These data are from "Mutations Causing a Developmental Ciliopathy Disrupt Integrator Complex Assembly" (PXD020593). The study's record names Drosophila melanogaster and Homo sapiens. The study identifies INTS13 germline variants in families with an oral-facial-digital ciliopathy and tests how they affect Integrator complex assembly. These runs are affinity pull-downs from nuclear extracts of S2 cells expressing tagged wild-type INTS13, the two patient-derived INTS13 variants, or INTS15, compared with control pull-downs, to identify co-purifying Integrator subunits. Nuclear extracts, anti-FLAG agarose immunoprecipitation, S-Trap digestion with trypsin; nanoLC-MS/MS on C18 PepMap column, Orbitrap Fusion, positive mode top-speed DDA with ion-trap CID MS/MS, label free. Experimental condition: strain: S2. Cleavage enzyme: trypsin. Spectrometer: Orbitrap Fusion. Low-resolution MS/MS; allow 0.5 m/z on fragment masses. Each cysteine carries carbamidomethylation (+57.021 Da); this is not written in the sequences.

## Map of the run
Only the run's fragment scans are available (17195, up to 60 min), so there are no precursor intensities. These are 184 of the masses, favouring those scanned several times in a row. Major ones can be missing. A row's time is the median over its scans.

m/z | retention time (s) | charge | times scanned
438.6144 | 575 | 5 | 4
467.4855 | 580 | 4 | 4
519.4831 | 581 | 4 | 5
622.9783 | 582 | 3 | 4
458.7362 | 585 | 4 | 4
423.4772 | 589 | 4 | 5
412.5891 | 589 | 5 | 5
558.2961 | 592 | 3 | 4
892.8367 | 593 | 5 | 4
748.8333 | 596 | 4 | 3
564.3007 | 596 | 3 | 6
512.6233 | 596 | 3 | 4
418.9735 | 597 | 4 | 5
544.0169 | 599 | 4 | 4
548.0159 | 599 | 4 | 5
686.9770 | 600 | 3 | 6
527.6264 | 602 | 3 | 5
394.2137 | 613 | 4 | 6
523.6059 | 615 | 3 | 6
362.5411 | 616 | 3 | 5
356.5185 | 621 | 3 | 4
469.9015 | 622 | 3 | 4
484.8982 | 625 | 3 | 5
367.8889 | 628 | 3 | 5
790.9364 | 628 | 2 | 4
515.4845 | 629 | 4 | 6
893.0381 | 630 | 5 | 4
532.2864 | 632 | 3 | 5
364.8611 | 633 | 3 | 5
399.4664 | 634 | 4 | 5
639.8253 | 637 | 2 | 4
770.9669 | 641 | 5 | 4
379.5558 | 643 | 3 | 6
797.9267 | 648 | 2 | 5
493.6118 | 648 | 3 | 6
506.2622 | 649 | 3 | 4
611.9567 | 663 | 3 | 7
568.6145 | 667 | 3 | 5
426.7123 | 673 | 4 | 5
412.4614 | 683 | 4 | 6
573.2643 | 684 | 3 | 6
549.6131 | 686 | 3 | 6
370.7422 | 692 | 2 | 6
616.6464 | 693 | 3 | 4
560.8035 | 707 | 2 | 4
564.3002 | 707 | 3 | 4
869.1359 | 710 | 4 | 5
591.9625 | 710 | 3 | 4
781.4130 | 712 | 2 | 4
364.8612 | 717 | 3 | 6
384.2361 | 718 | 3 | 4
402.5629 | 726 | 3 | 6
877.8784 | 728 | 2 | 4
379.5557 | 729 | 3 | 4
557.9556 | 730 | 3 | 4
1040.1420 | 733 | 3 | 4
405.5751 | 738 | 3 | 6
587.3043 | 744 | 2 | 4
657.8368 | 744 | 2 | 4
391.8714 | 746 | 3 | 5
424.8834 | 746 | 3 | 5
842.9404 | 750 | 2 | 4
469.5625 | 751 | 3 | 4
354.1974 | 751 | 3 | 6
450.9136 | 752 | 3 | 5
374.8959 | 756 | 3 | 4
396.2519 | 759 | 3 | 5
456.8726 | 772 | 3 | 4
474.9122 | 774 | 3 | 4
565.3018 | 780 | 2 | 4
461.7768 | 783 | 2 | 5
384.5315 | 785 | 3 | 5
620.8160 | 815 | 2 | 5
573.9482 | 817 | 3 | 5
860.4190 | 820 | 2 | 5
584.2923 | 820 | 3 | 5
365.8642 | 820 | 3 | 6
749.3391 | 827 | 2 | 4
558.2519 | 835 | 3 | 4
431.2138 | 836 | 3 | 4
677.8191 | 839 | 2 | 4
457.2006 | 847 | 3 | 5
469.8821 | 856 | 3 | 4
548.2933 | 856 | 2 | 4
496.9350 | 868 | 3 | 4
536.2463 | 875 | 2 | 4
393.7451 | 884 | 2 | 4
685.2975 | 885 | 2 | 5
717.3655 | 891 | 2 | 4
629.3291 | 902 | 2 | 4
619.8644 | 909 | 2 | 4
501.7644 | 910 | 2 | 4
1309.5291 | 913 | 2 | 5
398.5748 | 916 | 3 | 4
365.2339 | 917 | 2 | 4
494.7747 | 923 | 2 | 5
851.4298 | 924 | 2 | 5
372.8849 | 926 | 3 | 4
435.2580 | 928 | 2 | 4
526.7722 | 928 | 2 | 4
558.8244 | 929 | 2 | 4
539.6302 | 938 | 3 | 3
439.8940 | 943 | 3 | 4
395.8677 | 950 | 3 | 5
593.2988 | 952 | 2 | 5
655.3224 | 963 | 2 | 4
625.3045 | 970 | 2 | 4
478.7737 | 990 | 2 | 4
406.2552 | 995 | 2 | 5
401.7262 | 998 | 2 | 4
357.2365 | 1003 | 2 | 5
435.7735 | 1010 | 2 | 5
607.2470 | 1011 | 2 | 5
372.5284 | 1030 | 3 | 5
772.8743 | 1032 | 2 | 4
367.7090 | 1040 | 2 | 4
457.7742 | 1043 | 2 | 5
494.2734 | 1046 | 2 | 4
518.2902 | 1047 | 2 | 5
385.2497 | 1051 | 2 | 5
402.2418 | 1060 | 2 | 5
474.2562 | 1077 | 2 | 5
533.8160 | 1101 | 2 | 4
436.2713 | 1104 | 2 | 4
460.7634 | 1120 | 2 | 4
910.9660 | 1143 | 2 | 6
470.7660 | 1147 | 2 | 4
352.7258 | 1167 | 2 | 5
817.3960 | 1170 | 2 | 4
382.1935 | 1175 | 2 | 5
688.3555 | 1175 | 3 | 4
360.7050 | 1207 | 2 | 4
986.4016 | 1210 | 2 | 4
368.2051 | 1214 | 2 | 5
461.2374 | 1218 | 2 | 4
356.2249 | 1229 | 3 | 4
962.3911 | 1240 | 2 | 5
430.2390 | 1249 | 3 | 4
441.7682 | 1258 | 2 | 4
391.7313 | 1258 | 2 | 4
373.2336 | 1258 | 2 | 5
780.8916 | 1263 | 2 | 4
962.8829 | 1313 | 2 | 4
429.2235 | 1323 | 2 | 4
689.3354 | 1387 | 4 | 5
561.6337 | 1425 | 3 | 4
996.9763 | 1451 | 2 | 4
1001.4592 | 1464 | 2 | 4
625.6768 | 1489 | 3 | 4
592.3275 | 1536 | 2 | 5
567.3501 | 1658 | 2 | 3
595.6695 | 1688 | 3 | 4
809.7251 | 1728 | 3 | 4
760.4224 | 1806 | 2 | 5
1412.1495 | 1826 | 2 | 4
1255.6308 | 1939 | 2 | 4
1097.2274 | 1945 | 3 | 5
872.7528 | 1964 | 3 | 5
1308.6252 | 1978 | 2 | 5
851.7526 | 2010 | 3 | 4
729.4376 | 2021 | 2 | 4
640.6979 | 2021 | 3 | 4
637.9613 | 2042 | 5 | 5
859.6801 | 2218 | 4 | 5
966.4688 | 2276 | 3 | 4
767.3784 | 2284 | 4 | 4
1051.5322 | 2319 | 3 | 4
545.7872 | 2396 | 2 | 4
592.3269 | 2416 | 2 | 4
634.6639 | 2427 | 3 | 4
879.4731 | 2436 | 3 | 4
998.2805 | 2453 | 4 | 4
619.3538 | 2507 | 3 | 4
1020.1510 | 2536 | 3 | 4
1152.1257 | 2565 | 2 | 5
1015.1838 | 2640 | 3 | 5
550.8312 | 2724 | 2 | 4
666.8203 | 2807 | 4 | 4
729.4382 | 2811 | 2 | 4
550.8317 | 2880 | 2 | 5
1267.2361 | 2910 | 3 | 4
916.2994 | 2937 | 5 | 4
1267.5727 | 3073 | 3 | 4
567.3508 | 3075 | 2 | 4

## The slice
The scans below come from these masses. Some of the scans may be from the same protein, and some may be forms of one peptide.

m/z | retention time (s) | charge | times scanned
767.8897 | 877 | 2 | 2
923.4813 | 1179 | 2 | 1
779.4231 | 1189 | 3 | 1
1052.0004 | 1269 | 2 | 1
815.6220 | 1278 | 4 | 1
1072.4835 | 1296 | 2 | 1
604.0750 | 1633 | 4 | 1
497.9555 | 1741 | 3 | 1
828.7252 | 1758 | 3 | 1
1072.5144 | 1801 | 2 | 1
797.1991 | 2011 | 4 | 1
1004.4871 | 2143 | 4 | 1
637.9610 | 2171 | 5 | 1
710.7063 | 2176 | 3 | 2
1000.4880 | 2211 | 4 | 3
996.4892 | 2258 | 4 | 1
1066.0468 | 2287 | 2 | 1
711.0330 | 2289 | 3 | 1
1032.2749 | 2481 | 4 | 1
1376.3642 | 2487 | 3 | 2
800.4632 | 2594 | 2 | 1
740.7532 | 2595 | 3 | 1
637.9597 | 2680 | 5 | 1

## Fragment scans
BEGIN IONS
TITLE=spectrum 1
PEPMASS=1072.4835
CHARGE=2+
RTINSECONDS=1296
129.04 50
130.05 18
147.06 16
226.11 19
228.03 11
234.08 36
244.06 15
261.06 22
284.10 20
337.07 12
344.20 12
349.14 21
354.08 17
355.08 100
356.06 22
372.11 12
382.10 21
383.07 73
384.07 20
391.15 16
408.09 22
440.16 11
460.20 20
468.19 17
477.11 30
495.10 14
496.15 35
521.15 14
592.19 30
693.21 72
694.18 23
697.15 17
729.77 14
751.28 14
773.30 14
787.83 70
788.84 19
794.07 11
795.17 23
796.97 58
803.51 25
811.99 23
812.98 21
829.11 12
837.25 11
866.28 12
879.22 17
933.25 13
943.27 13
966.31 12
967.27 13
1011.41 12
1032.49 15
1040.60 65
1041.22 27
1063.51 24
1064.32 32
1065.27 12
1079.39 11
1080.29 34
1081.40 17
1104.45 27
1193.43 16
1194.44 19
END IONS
Candidate sequences: {"KFDMNSNIDQAETEIM[Oxidation]NK": 0.99}
Peak labels:
- y1, 147.06
- y2, 261.06
- y3, 408.09
- y4, 521.15
- y6, 751.28
- y9, 1079.39
- y10, 1194.44
- y14^2+, 811.99
- b3, 391.15
- b7, 837.25
- b10, 1193.43
- y1-H2O, 129.04
- y2-NH3, 244.06
- parent-H2O^2+, 1063.51
- parent-NH3^2+, 1064.32

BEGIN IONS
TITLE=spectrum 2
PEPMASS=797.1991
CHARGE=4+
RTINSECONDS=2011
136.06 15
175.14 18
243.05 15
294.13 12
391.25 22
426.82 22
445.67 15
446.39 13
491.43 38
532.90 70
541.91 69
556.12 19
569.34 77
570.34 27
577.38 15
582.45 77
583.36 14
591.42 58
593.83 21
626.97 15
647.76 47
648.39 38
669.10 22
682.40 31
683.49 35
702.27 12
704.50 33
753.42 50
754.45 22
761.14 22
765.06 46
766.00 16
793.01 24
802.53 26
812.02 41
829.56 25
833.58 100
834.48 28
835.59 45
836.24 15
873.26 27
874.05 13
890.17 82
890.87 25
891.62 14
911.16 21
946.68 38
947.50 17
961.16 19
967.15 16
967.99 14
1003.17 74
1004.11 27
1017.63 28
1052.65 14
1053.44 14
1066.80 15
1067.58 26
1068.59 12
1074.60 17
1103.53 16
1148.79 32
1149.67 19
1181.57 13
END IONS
Candidate sequences: {"HRPYNLAETVLILHYLAQYHALPIALR": 0.99}
Peak labels:
- y1, 175.14
- y5, 569.34
- y6, 682.40
- y7, 753.42
- y11^2+, 626.97
- y12^2+, 683.49
- y13^2+, 765.06
- y14^2+, 833.58
- y14^3+, 556.12
- y15^2+, 890.17
- y15^3+, 593.83
- y16^2+, 946.68
- y18^2+, 1052.65
- y18^3+, 702.27
- y19^2+, 1103.53
- y21^3+, 802.53
- b2, 294.13
- b7^2+, 426.82
- b8^2+, 491.43
- b9^2+, 541.91
- b11^2+, 647.76
- b12^2+, 704.50
- b13^2+, 761.14
- b14^2+, 829.56
- b15^2+, 911.16
- b18^2+, 1067.58
- b19^2+, 1148.79
- b20^3+, 812.02
- b21^3+, 835.59
- b3 or b6^2+, 391.25
- b10^2+ or y10^2+, 591.42
- b17^3+ or y17^3+, 669.10
- y17^2+ or b17^2+, 1003.17
- y10 or b10, 1181.57
- parent-H2O^4+, 793.01
- Imm-Y, 136.06
- y5 isotope, 570.34
- y7 isotope, 754.45

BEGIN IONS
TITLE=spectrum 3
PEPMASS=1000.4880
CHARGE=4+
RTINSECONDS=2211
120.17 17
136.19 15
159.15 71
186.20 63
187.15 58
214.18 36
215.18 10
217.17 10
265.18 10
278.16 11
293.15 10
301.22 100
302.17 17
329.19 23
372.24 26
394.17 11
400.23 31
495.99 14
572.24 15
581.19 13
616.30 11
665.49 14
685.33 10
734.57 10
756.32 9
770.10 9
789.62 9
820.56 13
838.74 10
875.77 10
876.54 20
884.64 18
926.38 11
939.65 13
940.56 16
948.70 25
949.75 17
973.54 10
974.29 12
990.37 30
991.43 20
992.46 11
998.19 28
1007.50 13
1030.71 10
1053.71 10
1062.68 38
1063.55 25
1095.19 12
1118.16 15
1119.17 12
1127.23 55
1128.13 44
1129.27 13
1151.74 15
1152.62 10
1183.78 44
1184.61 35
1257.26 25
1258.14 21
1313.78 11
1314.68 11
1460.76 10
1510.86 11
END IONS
Candidate sequences: {"SVNVDTSNYTYELFLEEVQQTAHVQLPHAIFM[Oxidation]MK": 0.85, "SVNVDTSNYTYELFLEEVQQTAHVQLPHAIFMM[Oxidation]K": 0.15}
Same sequence; the site is what is uncertain.
Peak labels (top candidate):
- y2, 278.16
- y4, 572.24
- y5, 685.33
- y6, 756.32
- y8, 990.37
- y8^2+, 495.99
- y12^2+, 734.57
- y13^2+, 770.10
- y14^2+, 820.56
- y15^2+, 884.64
- y16^2+, 948.70
- y17^2+, 998.19
- y18^2+, 1062.68
- y19^2+, 1127.23
- y20^2+, 1183.78
- y20^3+, 789.62
- y21^2+, 1257.26
- y21^3+, 838.74
- y25^3+, 1007.50
- b3, 301.22
- b4, 400.23
- b6, 616.30
- y19-H2O^2+, 1118.16
- a2, 159.15
- a4, 372.24
- y8-NH3 or y24^3+, 973.54
- y22^2+ or y11-NH3, 1313.78
- Imm-F, 120.17
- Imm-Y, 136.19
- y8 isotope, 991.43

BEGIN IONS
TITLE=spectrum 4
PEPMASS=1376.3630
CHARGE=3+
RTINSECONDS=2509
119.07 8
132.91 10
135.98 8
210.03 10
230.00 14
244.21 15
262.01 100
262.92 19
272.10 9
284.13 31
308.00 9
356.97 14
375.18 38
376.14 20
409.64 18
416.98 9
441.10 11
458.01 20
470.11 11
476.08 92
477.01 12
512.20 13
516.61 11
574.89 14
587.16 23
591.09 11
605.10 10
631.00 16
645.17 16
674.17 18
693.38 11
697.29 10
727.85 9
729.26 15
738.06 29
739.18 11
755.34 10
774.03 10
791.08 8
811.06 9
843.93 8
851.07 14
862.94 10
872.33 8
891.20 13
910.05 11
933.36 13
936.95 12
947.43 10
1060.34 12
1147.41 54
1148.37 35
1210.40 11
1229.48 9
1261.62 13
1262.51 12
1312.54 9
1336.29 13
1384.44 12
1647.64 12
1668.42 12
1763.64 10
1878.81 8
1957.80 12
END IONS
Candidate sequences: {"TCITENAVYQYLSPELDKLQLESGILPAQ[Deamidated]IFDGFPR": 0.60, "TCITEN[Deamidated]AVYQYLSPELDKLQLESGILPAQIFDGFPR": 0.25, "none of these": 0.15}
Same sequence; the site is what is uncertain.
Peak labels (top candidate):
- y2, 272.10
- y3^2+, 210.03
- y5, 591.09
- y6, 738.06
- y7, 851.07
- y10^2+, 574.89
- y11, 1261.62
- y15, 1647.64
- y24^2+, 1336.29
- y24^3+, 891.20
- b2, 262.01
- b3, 375.18
- b5, 605.10
- b3-H2O, 356.97
- b5-H2O, 587.16
- b8-NH3, 872.33
- b4-H2O or y4-H2O, 458.01
- y4 or b4, 476.08
- Imm-Y, 135.98
- y6 isotope, 739.18
- y11 isotope, 1262.51

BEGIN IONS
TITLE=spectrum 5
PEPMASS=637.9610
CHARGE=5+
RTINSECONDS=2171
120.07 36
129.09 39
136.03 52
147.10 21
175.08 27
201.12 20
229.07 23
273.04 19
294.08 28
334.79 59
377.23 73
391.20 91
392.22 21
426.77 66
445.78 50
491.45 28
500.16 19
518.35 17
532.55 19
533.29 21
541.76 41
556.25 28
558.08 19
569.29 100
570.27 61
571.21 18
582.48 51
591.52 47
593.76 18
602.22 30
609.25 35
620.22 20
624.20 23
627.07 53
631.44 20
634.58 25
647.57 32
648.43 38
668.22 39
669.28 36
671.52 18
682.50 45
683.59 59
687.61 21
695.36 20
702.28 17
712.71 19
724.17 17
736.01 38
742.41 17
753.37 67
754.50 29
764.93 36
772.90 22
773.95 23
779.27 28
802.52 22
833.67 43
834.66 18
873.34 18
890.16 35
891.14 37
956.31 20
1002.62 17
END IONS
The same neutral mass as scan 2, at another charge, but 3 min later. Recurring here: scan 2's y7, y13^2+, y14^2+, y14^3+, y15^2+, y15^3+, y18^3+ and y21^3+.
Candidate sequences: {"HRPYNLAETVLILHYLAQYHALPIALR": 0.99}
Peak labels:
- y1, 175.08
- y5, 569.29
- y6, 682.50
- y7, 753.37
- y7^2+, 377.23
- y8^2+, 445.78
- y13^2+, 764.93
- y14^2+, 833.67
- y14^3+, 556.25
- y15^2+, 890.16
- y15^3+, 593.76
- y16^3+, 631.44
- y18^3+, 702.28
- y19^3+, 736.01
- y21^3+, 802.52
- b2, 294.08
- b3, 391.20
- b5, 668.22
- b5^2+, 334.79
- b7^2+, 426.77
- b8^2+, 491.45
- b9^2+, 541.76
- b10^2+ or y10^2+, 591.52
- parent-H2O^5+, 634.58
- Imm-Y, 136.03
- b3 isotope, 392.22
- y7 isotope, 754.50

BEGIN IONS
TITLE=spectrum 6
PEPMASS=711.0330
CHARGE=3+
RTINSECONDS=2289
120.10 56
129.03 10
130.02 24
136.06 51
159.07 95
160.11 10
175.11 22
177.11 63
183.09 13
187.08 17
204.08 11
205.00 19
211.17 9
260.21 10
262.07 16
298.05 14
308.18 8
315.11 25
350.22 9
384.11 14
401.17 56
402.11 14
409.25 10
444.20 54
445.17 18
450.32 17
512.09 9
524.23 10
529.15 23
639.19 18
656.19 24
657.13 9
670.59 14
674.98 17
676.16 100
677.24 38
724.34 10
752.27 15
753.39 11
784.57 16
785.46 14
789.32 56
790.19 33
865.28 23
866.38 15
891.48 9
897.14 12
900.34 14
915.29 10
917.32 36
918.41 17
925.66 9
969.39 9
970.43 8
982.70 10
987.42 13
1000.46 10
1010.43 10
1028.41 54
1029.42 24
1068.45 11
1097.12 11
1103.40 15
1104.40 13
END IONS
Candidate sequences: {"LPPLTN[Deamidated]DLYWQIFQPER": 0.90}
Peak labels:
- y1, 175.11
- y3, 401.17
- y4, 529.15
- y5, 676.16
- y6, 789.32
- y7, 917.32
- y8, 1103.40
- b3, 308.18
- b7, 752.27
- b8, 865.28
- b9, 1028.41
- y3-NH3, 384.11
- y4-NH3, 512.09
- y7-NH3, 900.34
- b9-H2O, 1010.43
- a2, 183.09
- b2 or b4^2+, 211.17
- Imm-F, 120.10
- Imm-Y, 136.06
- Imm-W, 159.07
- y3 isotope, 402.11
- y5 isotope, 677.24
- y6 isotope, 790.19
- b8 isotope, 866.38
- y7 isotope, 918.41
- b9 isotope, 1029.42
- y8 isotope, 1104.40

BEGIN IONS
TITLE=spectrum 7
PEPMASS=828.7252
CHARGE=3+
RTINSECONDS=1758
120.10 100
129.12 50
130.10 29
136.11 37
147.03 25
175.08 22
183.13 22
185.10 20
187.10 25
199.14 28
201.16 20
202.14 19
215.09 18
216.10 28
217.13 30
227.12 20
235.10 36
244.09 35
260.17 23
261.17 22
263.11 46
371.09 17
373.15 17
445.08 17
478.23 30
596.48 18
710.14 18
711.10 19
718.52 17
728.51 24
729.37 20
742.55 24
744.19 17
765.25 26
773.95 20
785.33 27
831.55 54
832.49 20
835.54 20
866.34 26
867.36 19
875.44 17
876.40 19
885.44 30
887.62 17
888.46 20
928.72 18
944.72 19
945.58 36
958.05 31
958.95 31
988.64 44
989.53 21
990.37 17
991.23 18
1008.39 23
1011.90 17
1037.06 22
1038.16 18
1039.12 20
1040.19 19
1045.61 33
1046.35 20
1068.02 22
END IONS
Candidate sequences: {"FDMNSN[Deamidated]IDQAETEIMNKEILK": 0.55, "FDMN[Deamidated]SNIDQAETEIMNKEILK": 0.25, "FDMNSNIDQAETEIMN[Deamidated]KEILK": 0.05, "FDMNSNIDQ[Deamidated]AETEIMNKEILK": 0.05}
Same sequence; the site is what is uncertain.
Peak labels (top candidate):
- y1, 147.03
- y2, 260.17
- y3, 373.15
- y7, 875.44
- y8, 988.64
- y13^2+, 773.95
- y14^2+, 831.55
- y15^2+, 888.46
- y16^2+, 945.58
- y18^2+, 1046.35
- b2, 263.11
- y1-H2O, 129.12
- a2, 235.10
- y12^2+ or b6, 710.14
- Imm-F, 120.10
- y8 isotope, 989.53

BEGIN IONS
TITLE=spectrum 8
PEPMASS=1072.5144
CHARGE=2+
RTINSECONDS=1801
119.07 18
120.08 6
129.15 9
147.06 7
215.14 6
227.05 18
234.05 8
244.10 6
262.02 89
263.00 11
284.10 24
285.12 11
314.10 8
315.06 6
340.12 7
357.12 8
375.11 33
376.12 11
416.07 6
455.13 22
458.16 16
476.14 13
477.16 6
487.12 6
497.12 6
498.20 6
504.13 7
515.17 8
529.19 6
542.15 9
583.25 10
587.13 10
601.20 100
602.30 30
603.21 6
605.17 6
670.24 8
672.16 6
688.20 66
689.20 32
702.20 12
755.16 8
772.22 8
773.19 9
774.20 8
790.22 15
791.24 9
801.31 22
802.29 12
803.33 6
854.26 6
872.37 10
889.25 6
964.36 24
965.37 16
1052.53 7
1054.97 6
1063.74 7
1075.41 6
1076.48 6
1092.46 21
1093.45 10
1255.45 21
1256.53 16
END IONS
Candidate sequences: {"TCITENAVYQYLSPELDK": 0.99}
Peak labels:
- y1, 147.06
- y4, 504.13
- y5, 601.20
- y6, 688.20
- y7, 801.31
- y8, 964.36
- y9, 1092.46
- y10, 1255.45
- b4, 476.14
- b5, 605.17
- b7, 790.22
- b8, 889.25
- b9, 1052.53
- y4-NH3, 487.12
- y5-H2O, 583.25
- y6-H2O, 670.24
- y9-NH3, 1075.41
- b4-H2O, 458.16
- b5-H2O, 587.13
- b6-NH3, 702.20
- b7-H2O, 772.22
- b7-NH3, 773.19
- b8-NH3, 872.37
- a2, 234.05
- y2 or b2, 262.02
- y3 or b3, 375.11
- b4 isotope, 477.16
- y5 isotope, 602.30
- y6 isotope, 689.20
- b7 isotope, 791.24
- y7 isotope, 802.29
- y8 isotope, 965.37
- y9 isotope, 1093.45
- y10 isotope, 1256.53

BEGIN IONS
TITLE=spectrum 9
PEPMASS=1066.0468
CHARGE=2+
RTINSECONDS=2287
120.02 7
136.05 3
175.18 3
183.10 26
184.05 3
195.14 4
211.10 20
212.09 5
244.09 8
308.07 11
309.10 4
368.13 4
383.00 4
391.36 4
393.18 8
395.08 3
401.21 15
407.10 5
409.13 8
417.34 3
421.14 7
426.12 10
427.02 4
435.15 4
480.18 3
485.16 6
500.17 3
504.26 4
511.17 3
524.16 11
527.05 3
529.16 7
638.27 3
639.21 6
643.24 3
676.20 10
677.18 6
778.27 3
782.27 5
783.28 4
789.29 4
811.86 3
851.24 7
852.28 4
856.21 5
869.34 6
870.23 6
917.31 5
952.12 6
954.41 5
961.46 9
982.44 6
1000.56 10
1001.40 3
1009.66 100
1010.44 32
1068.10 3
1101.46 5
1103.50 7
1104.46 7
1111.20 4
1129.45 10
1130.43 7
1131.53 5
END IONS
The same neutral mass as scan 6, in a different charge state and at about the same time. Shared peaks include that scan's b3, y3, y4, y5, y6, y7 and y8.
Candidate sequences: {"LPPLTN[Deamidated]DLYWQIFQPER": 0.90}
Peak labels:
- y3, 401.21
- y4, 529.16
- y5, 676.20
- y6, 789.29
- y7, 917.31
- y8, 1103.50
- y15^2+, 961.46
- y16^2+, 1009.66
- b2, 211.10
- b3, 308.07
- b4, 421.14
- y4-H2O, 511.17
- y16-H2O^2+, 1000.56
- b5-H2O, 504.26
- a2, 183.10
- a4, 393.18
- Imm-F, 120.02
- Imm-Y, 136.05

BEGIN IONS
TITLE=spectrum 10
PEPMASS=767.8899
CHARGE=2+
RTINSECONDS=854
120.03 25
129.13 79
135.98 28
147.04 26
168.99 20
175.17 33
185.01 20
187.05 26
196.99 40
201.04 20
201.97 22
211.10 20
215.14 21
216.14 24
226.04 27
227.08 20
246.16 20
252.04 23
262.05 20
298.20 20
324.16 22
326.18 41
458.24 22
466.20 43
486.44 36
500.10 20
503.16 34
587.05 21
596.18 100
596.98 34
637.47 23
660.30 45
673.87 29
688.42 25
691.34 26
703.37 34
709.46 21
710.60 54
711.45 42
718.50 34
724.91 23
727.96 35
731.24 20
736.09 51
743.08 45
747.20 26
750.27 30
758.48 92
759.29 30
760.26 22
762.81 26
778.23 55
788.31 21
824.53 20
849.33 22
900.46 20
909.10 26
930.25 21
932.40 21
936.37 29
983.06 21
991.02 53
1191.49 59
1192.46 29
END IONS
Candidate sequences: {"LTEPASSASSTQISR": 0.99}
Peak labels:
- y1, 175.17
- y2, 262.05
- y4, 503.16
- y6, 691.34
- y7, 778.23
- y8, 849.33
- y9, 936.37
- y12, 1191.49
- y12^2+, 596.18
- b2, 215.14
- b2-H2O, 196.99
- b3-H2O, 326.18
- a2, 187.05
- parent-H2O^2+, 758.48
- y12 isotope, 1192.46

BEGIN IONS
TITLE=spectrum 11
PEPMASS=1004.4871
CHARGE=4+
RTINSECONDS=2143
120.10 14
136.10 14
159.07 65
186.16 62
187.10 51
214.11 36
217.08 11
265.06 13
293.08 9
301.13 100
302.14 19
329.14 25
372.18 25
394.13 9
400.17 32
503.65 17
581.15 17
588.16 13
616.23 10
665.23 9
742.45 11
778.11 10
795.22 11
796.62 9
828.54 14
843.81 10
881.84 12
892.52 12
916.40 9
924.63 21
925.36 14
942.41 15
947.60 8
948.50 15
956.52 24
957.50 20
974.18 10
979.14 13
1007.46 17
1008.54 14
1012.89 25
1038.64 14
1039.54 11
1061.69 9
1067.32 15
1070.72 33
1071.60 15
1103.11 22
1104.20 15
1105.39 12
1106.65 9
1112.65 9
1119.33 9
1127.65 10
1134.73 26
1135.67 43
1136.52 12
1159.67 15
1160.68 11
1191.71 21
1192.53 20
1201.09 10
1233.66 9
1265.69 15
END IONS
Compared with scan 3, the neutral mass is about 16.00 Da heavier. Recurring here: scan 3's b3, b4 and b6. Shifted by that mass, divided by the ion's charge: scan 3's y4 to 588.16, y12^2+ to 742.45, y13^2+ to 778.11, y14^2+ to 828.54, y16^2+ to 956.52.
Candidate sequences: {"SVNVDTSNYTYELFLEEVQQTAHVQLPHAIFM[Oxidation]M[Oxidation]K": 0.99}
Peak labels:
- y4, 588.16
- y12^2+, 742.45
- y13^2+, 778.11
- y14^2+, 828.54
- y16^2+, 956.52
- y18^2+, 1070.72
- y20^2+, 1191.71
- y23^3+, 924.63
- y24^3+, 979.14
- b3, 301.13
- b4, 400.17
- b6, 616.23
- a2, 159.07
- a4, 372.18
- y15^2+ or y7-NH3, 892.52
- Imm-F, 120.10
- Imm-Y, 136.10

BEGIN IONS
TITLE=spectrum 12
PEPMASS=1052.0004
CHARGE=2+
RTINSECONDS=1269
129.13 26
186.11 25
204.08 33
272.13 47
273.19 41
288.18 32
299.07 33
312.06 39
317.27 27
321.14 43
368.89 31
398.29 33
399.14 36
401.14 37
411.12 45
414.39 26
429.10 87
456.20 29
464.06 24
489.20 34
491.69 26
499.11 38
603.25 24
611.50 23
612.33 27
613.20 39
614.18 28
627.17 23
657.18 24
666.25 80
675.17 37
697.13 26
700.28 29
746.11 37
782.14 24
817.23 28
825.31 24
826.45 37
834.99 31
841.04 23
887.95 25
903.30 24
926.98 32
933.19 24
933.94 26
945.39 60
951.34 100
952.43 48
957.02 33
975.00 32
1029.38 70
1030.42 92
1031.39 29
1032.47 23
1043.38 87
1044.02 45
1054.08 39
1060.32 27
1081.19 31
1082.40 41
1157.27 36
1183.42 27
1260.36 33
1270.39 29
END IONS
Candidate sequences: {"IDVTNSNVEADAGAAGEGDLGK": 0.99}
Peak labels:
- y2, 204.08
- y3, 317.27
- y5, 489.20
- y7, 675.17
- y8, 746.11
- y9, 817.23
- y11, 945.39
- y12, 1060.32
- y14, 1260.36
- b4, 429.10
- y2-H2O, 186.11
- y3-H2O, 299.07
- y7-H2O, 657.18
- b4-H2O, 411.12
- b6-H2O, 612.33
- b6-NH3, 613.20
- b8-H2O, 825.31
- a4, 401.14

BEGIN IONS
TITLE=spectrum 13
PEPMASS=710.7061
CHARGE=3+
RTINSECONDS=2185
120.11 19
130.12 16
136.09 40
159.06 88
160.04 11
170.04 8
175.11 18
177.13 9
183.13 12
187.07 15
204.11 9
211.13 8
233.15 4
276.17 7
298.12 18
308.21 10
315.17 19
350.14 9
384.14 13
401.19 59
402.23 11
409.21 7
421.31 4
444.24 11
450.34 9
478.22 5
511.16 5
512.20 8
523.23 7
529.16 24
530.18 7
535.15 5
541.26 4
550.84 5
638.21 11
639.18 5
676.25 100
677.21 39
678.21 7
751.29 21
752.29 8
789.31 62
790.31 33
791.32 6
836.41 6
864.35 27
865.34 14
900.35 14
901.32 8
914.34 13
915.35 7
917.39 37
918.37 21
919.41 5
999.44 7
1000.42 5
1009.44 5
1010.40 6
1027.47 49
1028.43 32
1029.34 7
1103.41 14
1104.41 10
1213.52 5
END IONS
Relative to scan 6, the neutral mass is about 0.98 Da lighter. The peaks in common include scan 6's b3, y1, y3, y4, y5, y6, y7 and y8.
Candidate sequences: {"LPPLTNDLYWQIFQPER": 0.99}
Peak labels:
- y1, 175.11
- y3, 401.19
- y4, 529.16
- y5, 676.25
- y6, 789.31
- y7, 917.39
- y8, 1103.41
- b2, 211.13
- b3, 308.21
- b4, 421.31
- b7, 751.29
- b8, 864.35
- b9, 1027.47
- b10, 1213.52
- b15^2+, 914.34
- y3-NH3, 384.14
- y4-H2O, 511.16
- y4-NH3, 512.20
- y7-NH3, 900.35
- b9-NH3, 1010.40
- a2, 183.13
- Imm-F, 120.11
- Imm-Y, 136.09
- Imm-W, 159.06
- y3 isotope, 402.23
- y4 isotope, 530.18
- y5 isotope, 677.21
- b7 isotope, 752.29
- y6 isotope, 790.31
- y7-NH3 isotope, 901.32
- y7 isotope, 918.37
- b9 isotope, 1028.43
- y8 isotope, 1104.41

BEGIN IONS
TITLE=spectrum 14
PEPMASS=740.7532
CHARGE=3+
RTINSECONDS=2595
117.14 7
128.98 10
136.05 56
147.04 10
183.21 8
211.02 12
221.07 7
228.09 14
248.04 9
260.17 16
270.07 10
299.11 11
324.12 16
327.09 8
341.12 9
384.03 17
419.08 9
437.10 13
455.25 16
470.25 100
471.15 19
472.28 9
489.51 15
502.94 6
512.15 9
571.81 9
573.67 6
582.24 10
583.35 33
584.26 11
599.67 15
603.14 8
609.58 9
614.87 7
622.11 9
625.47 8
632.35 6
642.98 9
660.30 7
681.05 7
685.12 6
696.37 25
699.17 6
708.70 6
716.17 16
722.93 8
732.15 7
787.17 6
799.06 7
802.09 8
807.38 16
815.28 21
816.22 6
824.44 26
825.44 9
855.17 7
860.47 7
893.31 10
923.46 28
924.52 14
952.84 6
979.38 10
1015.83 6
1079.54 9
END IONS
Candidate sequences: {"SCIQNLVYYGVVQLLPILK": 0.99}
Peak labels:
- y1, 147.04
- y2, 260.17
- y4, 470.25
- y5, 583.35
- y6, 696.37
- y7, 824.44
- y8, 923.46
- y9^2+, 512.15
- y10, 1079.54
- y11^2+, 622.11
- b2, 248.04
- b5, 603.14
- b6, 716.17
- b7, 815.28
- b10^2+, 599.67
- y1-H2O, 128.98
- y7-NH3, 807.38
- b6-NH3, 699.17
- Imm-Y, 136.05
- y4 isotope, 471.15
- y5 isotope, 584.26
- b7 isotope, 816.22
- y7 isotope, 825.44

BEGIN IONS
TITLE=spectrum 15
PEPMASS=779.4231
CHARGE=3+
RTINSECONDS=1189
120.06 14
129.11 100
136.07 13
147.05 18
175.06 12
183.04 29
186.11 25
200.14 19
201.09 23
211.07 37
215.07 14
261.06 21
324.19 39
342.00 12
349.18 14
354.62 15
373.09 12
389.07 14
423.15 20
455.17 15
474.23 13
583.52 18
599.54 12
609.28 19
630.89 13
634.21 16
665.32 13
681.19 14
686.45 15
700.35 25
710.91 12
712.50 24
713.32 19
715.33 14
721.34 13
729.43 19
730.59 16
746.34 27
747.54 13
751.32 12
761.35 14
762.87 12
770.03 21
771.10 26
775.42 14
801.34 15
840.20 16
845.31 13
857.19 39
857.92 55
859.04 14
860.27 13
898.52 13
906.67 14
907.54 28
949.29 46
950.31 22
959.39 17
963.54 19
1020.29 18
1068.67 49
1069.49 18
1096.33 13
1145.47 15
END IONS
Candidate sequences: {"AKPLIVPDELKDNGVVEEQNK as its M+1 isotope": 0.98}
Peak labels:
- y1, 147.05
- y2, 261.06
- y3, 389.07
- y5^2+, 324.19
- y6, 746.34
- y7^2+, 423.15
- y13^2+, 751.32
- y15^2+, 857.19
- y18^2+, 1020.29
- y19^2+, 1068.67
- b2, 200.14
- y1-H2O, 129.11
- b2-NH3, 183.04
- y7 or b16^2+, 845.31
- b9 or y17^2+, 963.54
- y6 isotope, 747.54

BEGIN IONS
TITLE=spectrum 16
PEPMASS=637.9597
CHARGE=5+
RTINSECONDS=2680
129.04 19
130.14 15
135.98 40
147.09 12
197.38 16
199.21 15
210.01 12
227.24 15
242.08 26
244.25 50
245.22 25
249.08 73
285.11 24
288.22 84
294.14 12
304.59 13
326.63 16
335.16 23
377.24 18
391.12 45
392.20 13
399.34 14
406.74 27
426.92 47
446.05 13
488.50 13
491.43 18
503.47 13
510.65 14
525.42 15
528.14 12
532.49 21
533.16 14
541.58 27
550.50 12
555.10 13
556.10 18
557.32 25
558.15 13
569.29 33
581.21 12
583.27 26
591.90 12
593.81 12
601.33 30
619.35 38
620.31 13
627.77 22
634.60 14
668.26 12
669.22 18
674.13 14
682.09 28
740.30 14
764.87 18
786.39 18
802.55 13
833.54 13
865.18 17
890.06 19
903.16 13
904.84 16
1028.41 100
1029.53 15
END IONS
Same neutral mass as scan 2, in a different charge state, but 11 min later. Shared peaks include scan 2's b7^2+, b8^2+, y5, y13^2+, y14^2+, y14^3+, y15^2+ and y15^3+.
Candidate sequences: {"HRPYNLAETVLILHYLAQYHALPIALR": 0.99}
Peak labels:
- y2, 288.22
- y5, 569.29
- y7^2+, 377.24
- y13^2+, 764.87
- y14^2+, 833.54
- y14^3+, 556.10
- y15^2+, 890.06
- y15^3+, 593.81
- b2, 294.14
- b3, 391.12
- b5, 668.26
- b7^2+, 426.92
- b8^2+, 491.43
- y17^3+ or b17^3+, 669.22
- parent-H2O^5+, 634.60
- Imm-Y, 135.98
- b3 isotope, 392.20

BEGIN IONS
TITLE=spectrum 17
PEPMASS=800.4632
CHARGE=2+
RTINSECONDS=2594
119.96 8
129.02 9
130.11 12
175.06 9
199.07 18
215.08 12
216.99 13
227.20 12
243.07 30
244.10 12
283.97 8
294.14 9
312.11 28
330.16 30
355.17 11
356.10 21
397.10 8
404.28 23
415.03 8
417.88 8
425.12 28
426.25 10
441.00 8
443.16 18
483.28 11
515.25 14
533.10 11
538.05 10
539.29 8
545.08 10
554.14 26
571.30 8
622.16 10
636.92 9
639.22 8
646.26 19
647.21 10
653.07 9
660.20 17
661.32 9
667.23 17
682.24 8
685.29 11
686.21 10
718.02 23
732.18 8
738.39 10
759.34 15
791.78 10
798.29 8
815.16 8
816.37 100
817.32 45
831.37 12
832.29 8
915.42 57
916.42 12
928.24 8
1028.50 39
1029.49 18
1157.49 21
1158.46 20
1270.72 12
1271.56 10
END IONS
Candidate sequences: {"ESILELVGLLEGSLK": 0.99}
Peak labels:
- y4, 404.28
- y5, 533.10
- y6, 646.26
- y7, 759.34
- y8, 816.37
- y9, 915.42
- y10, 1028.50
- y11, 1157.49
- y12, 1270.72
- b2, 216.99
- b3, 330.16
- b4, 443.16
- b6, 685.29
- y1-H2O, 129.02
- y2-NH3, 243.07
- y8-H2O, 798.29
- b2-H2O, 199.07
- b3-H2O, 312.11
- b4-H2O, 425.12
- b5-H2O, 554.14
- b6-H2O, 667.23
- a4, 415.03
- y5-H2O or y10^2+, 515.25
- b4-H2O isotope, 426.25
- y6 isotope, 647.21
- y8 isotope, 817.32
- y9 isotope, 916.42
- y10 isotope, 1029.49
- y11 isotope, 1158.46
- y12 isotope, 1271.56

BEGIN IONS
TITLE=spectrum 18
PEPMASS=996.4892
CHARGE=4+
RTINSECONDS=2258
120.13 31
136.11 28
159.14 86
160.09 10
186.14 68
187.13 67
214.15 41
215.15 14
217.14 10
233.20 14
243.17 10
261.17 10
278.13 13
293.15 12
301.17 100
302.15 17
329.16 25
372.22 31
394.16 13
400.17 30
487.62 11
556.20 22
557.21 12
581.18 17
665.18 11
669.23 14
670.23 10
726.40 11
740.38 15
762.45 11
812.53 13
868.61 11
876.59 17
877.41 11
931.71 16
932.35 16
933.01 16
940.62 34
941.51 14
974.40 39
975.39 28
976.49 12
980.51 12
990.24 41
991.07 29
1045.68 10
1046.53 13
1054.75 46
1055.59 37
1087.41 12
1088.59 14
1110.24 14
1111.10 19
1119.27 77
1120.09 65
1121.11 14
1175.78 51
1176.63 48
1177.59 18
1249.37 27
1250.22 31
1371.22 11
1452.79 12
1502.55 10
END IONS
Relative to scan 3, the neutral mass is about 16.00 Da lighter. The peaks in common include that scan's b3, b4 and y2. Shifted by that mass, divided by the ion's charge: that scan's y4 to 556.20, y5 to 669.23, y6 to 740.38, y8 to 974.40, y8^2+ to 487.62.
Candidate sequences: {"SVNVDTSNYTYELFLEEVQQTAHVQLPHAIFMMK": 0.99}
Peak labels:
- y2, 278.13
- y4, 556.20
- y5, 669.23
- y6, 740.38
- y8, 974.40
- y8^2+, 487.62
- y9, 1087.41
- y12^2+, 726.40
- y14^2+, 812.53
- y15^2+, 876.59
- y16^2+, 940.62
- y17^2+, 990.24
- y18^2+, 1054.75
- y19^2+, 1119.27
- y20^2+, 1175.78
- y21^2+, 1249.37
- y25^2+, 1502.55
- b3, 301.17
- b4, 400.17
- b9, 980.51
- y2-NH3, 261.17
- y18-H2O^2+, 1045.68
- y19-H2O^2+, 1110.24
- a2, 159.14
- Imm-F, 120.13
- Imm-Y, 136.11
- y8 isotope, 975.39

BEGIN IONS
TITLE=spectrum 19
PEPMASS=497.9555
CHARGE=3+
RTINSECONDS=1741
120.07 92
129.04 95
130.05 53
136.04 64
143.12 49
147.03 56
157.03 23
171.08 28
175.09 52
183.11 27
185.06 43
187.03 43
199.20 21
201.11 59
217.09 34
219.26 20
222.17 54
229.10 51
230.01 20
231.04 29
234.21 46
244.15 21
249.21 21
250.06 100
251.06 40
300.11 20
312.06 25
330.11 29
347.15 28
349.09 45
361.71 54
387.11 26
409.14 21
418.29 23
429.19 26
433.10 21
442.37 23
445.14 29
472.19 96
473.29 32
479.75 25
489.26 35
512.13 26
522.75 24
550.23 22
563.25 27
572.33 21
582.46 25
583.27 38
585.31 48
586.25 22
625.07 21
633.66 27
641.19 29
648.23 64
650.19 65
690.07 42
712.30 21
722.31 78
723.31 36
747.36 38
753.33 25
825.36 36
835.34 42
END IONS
Candidate sequences: {"IDVTEVIHLPSIR": 0.99}
Peak labels:
- y1, 175.09
- y4, 472.19
- y5, 585.31
- y6, 722.31
- y6^2+, 361.71
- y7, 835.34
- y7^2+, 418.29
- y10^2+, 583.27
- y12^2+, 690.07
- b2, 229.10
- b4, 429.19
- y1-H2O, 157.03
- b8-H2O^2+, 445.14
- b10-H2O^2+, 550.23
- a2, 201.11
- a3, 300.11
- y4 isotope, 473.29
- y5 isotope, 586.25
- y6 isotope, 723.31

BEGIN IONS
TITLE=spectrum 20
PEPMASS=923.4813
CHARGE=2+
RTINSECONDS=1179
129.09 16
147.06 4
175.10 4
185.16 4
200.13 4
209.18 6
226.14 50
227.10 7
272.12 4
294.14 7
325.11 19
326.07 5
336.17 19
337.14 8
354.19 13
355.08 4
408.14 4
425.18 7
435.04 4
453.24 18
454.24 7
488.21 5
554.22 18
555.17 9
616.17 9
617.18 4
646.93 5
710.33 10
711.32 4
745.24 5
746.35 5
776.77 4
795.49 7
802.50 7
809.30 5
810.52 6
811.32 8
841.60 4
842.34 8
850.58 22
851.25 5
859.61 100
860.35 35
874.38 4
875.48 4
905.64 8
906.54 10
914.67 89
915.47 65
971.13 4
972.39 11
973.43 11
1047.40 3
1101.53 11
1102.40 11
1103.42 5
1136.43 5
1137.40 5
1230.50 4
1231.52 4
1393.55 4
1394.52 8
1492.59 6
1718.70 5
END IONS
Candidate sequences: {"KPQVYEEYVRPYFK": 0.99}
Peak labels:
- y1, 147.06
- y2, 294.14
- y4, 554.22
- y5, 710.33
- y6, 809.30
- y7, 972.39
- y8, 1101.53
- y9, 1230.50
- y10, 1393.55
- y11, 1492.59
- y13^2+, 859.61
- b2, 226.14
- b3, 354.19
- b4, 453.24
- b6, 745.24
- b7, 874.38
- b9, 1136.43
- y1-H2O, 129.09
- b2-NH3, 209.18
- b3-H2O, 336.17
- a4, 425.18
- b5 or y9^2+, 616.17
- b13^2+ or y13-H2O^2+, 850.58
- parent-H2O^2+, 914.67
- b3 isotope, 355.08
- b4 isotope, 454.24
- y4 isotope, 555.17
- y5 isotope, 711.32

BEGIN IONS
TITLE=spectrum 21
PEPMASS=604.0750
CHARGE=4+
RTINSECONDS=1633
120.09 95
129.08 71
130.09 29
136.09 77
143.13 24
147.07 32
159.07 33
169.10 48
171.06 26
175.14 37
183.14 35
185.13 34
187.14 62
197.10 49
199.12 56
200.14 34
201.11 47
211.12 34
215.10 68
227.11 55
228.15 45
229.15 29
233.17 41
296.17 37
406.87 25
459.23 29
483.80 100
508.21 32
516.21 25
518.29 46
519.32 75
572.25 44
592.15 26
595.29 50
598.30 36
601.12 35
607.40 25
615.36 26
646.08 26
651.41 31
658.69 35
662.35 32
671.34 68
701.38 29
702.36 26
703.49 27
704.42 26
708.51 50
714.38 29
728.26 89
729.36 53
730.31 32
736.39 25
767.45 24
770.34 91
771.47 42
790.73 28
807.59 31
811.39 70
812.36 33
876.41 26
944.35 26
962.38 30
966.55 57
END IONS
Candidate sequences: {"LNVLHWHVVDTHSFPLEITR": 0.99}
Peak labels:
- y1, 175.14
- y4, 518.29
- y6, 728.26
- y8, 962.38
- y10^2+, 601.12
- y19^3+, 767.45
- b10^2+, 607.40
- b13^2+, 770.34
- y11^2+ or y16^3+, 658.69
- Imm-F, 120.09
- Imm-W, 159.07
- y6 isotope, 729.36

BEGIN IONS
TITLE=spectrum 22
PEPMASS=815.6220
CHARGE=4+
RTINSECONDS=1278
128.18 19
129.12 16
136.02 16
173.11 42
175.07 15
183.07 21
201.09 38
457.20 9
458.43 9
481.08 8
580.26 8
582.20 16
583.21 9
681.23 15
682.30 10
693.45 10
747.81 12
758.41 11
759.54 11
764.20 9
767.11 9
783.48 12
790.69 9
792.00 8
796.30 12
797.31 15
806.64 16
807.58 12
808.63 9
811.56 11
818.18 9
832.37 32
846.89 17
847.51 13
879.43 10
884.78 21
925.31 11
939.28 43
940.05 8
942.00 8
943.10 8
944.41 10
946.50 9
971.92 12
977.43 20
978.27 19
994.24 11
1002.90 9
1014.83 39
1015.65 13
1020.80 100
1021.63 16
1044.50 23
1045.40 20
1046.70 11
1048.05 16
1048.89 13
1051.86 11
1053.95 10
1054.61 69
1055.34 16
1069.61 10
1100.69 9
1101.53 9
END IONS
Candidate sequences: {"VTEDYISNHITVSHHQDENDEDVYLMR": 0.99}
Peak labels:
- y1, 175.07
- y4, 582.20
- y5, 681.23
- y6, 796.30
- y7, 925.31
- y13^2+, 832.37
- y15^2+, 944.41
- y16^2+, 994.24
- y20^3+, 818.18
- y23^3+, 939.28
- y25^3+, 1020.80
- y26^3+, 1054.61
- b2, 201.09
- b2-H2O, 183.07
- a2, 173.11
- y17^2+ or b18-H2O^2+, 1044.50
- Imm-Y, 136.02

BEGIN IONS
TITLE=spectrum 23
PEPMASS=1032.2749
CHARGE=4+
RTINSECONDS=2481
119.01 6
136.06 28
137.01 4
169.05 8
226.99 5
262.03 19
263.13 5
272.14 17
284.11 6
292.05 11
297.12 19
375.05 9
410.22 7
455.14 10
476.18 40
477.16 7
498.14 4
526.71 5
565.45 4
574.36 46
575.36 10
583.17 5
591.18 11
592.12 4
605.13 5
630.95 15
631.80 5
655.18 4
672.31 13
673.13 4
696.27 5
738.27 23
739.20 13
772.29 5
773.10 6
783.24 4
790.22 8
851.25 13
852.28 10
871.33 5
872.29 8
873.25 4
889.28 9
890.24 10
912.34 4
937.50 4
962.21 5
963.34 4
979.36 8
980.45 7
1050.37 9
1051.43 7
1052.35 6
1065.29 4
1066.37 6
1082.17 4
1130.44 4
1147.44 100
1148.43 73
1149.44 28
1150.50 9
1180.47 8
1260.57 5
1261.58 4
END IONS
Compared with scan 8, the neutral mass is about 1982.06 Da heavier. Shared peaks include scan 8's b5, b7 and b8.
Candidate sequences: {"TCITENAVYQYLSPELDKLQLESGILPAQIFDGFPR": 0.90}
Peak labels:
- y2, 272.14
- y4, 476.18
- y5, 591.18
- y6, 738.27
- y7, 851.25
- y8, 979.36
- y9, 1050.37
- y10, 1147.44
- y10^2+, 574.36
- y11, 1260.57
- y11^2+, 630.95
- b2, 262.03
- b3, 375.05
- b5, 605.13
- b7, 790.22
- b8, 889.28
- b10, 1180.47
- b11^2+, 672.31
- y10-NH3, 1130.44
- b8-H2O, 871.33
- b8-NH3, 872.29
- Imm-Y, 136.06
- y4 isotope, 477.16
- y5 isotope, 592.12
- y6 isotope, 739.20
- b8-NH3 isotope, 873.25
- y9 isotope, 1051.43
- y10 isotope, 1148.43
- y11 isotope, 1261.58

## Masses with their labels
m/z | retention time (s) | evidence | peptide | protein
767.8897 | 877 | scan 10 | LTEPASSASSTQISR | Abl
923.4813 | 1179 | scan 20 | KPQVYEEYVRPYFK | AT24407p (Q9VPK3)
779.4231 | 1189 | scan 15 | AKPLIVPDELKDNGVVEEQNK as its M+1 isotope | sle
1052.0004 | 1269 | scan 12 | IDVTNSNVEADAGAAGEGDLGK | Abl
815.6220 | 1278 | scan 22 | VTEDYISNHITVSHHQDENDEDVYLMR | Taf5
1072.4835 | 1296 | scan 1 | KFDMNSNIDQAETEIM[Oxidation]NK | AT24407p (Q9VPK3)
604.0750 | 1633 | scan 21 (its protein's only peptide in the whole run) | LNVLHWHVVDTHSFPLEITR | Hexo2 (rests on one peptide)
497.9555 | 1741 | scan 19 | IDVTEVIHLPSIR | sle
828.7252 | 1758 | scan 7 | FDMNSN[Deamidated]IDQAETEIMNKEILK (site uncertain) | AT24407p (Q9VPK3)
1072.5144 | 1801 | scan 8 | TCITENAVYQYLSPELDK | AT24407p (Q9VPK3)
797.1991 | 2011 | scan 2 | HRPYNLAETVLILHYLAQYHALPIALR | AT24407p (Q9VPK3)
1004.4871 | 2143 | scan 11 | SVNVDTSNYTYELFLEEVQQTAHVQLPHAIFM[Oxidation]M[Oxidation]K | AT24407p (Q9VPK3)
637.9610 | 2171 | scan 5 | HRPYNLAETVLILHYLAQYHALPIALR | AT24407p (Q9VPK3)
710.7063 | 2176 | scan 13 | LPPLTNDLYWQIFQPER | AT24407p (Q9VPK3)
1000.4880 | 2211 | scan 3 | SVNVDTSNYTYELFLEEVQQTAHVQLPHAIFM[Oxidation]MK (site uncertain) | AT24407p (Q9VPK3)
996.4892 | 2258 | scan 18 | SVNVDTSNYTYELFLEEVQQTAHVQLPHAIFMMK | AT24407p (Q9VPK3)
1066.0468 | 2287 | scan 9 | LPPLTN[Deamidated]DLYWQIFQPER | AT24407p (Q9VPK3)
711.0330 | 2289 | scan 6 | LPPLTN[Deamidated]DLYWQIFQPER | AT24407p (Q9VPK3)
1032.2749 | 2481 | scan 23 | TCITENAVYQYLSPELDKLQLESGILPAQIFDGFPR | AT24407p (Q9VPK3)
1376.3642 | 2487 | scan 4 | TCITENAVYQYLSPELDKLQLESGILPAQ[Deamidated]IFDGFPR (site uncertain) | AT24407p (Q9VPK3)
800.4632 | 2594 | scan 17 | ESILELVGLLEGSLK | Abl
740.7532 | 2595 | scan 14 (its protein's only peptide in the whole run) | SCIQNLVYYGVVQLLPILK | Nprl2 (rests on one peptide)
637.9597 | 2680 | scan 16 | HRPYNLAETVLILHYLAQYHALPIALR | AT24407p (Q9VPK3)

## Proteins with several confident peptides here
- Scans 1, 2, 3, 4, 5, 6, 7, 8, 9, 11, 13, 16, 18, 20 and 23: 8 peptides of AT24407p (Dmel\CG31974, Q9VPK3). These scans cover residues 66-118, 155-181, 184-219 and 332-365 of its 413 residues.
- Scans 10, 12 and 17: 3 peptides of Tyrosine-protein kinase Abl (Abl, P00522). These scans cover residues 1308-1329 and 1504-1533 of its 1620 residues.
- Scans 15 and 19: 2 peptides of Protein slender lobes (sle, Q8INM3). These scans cover residues 212-232 and 471-483 of its 1420 residues.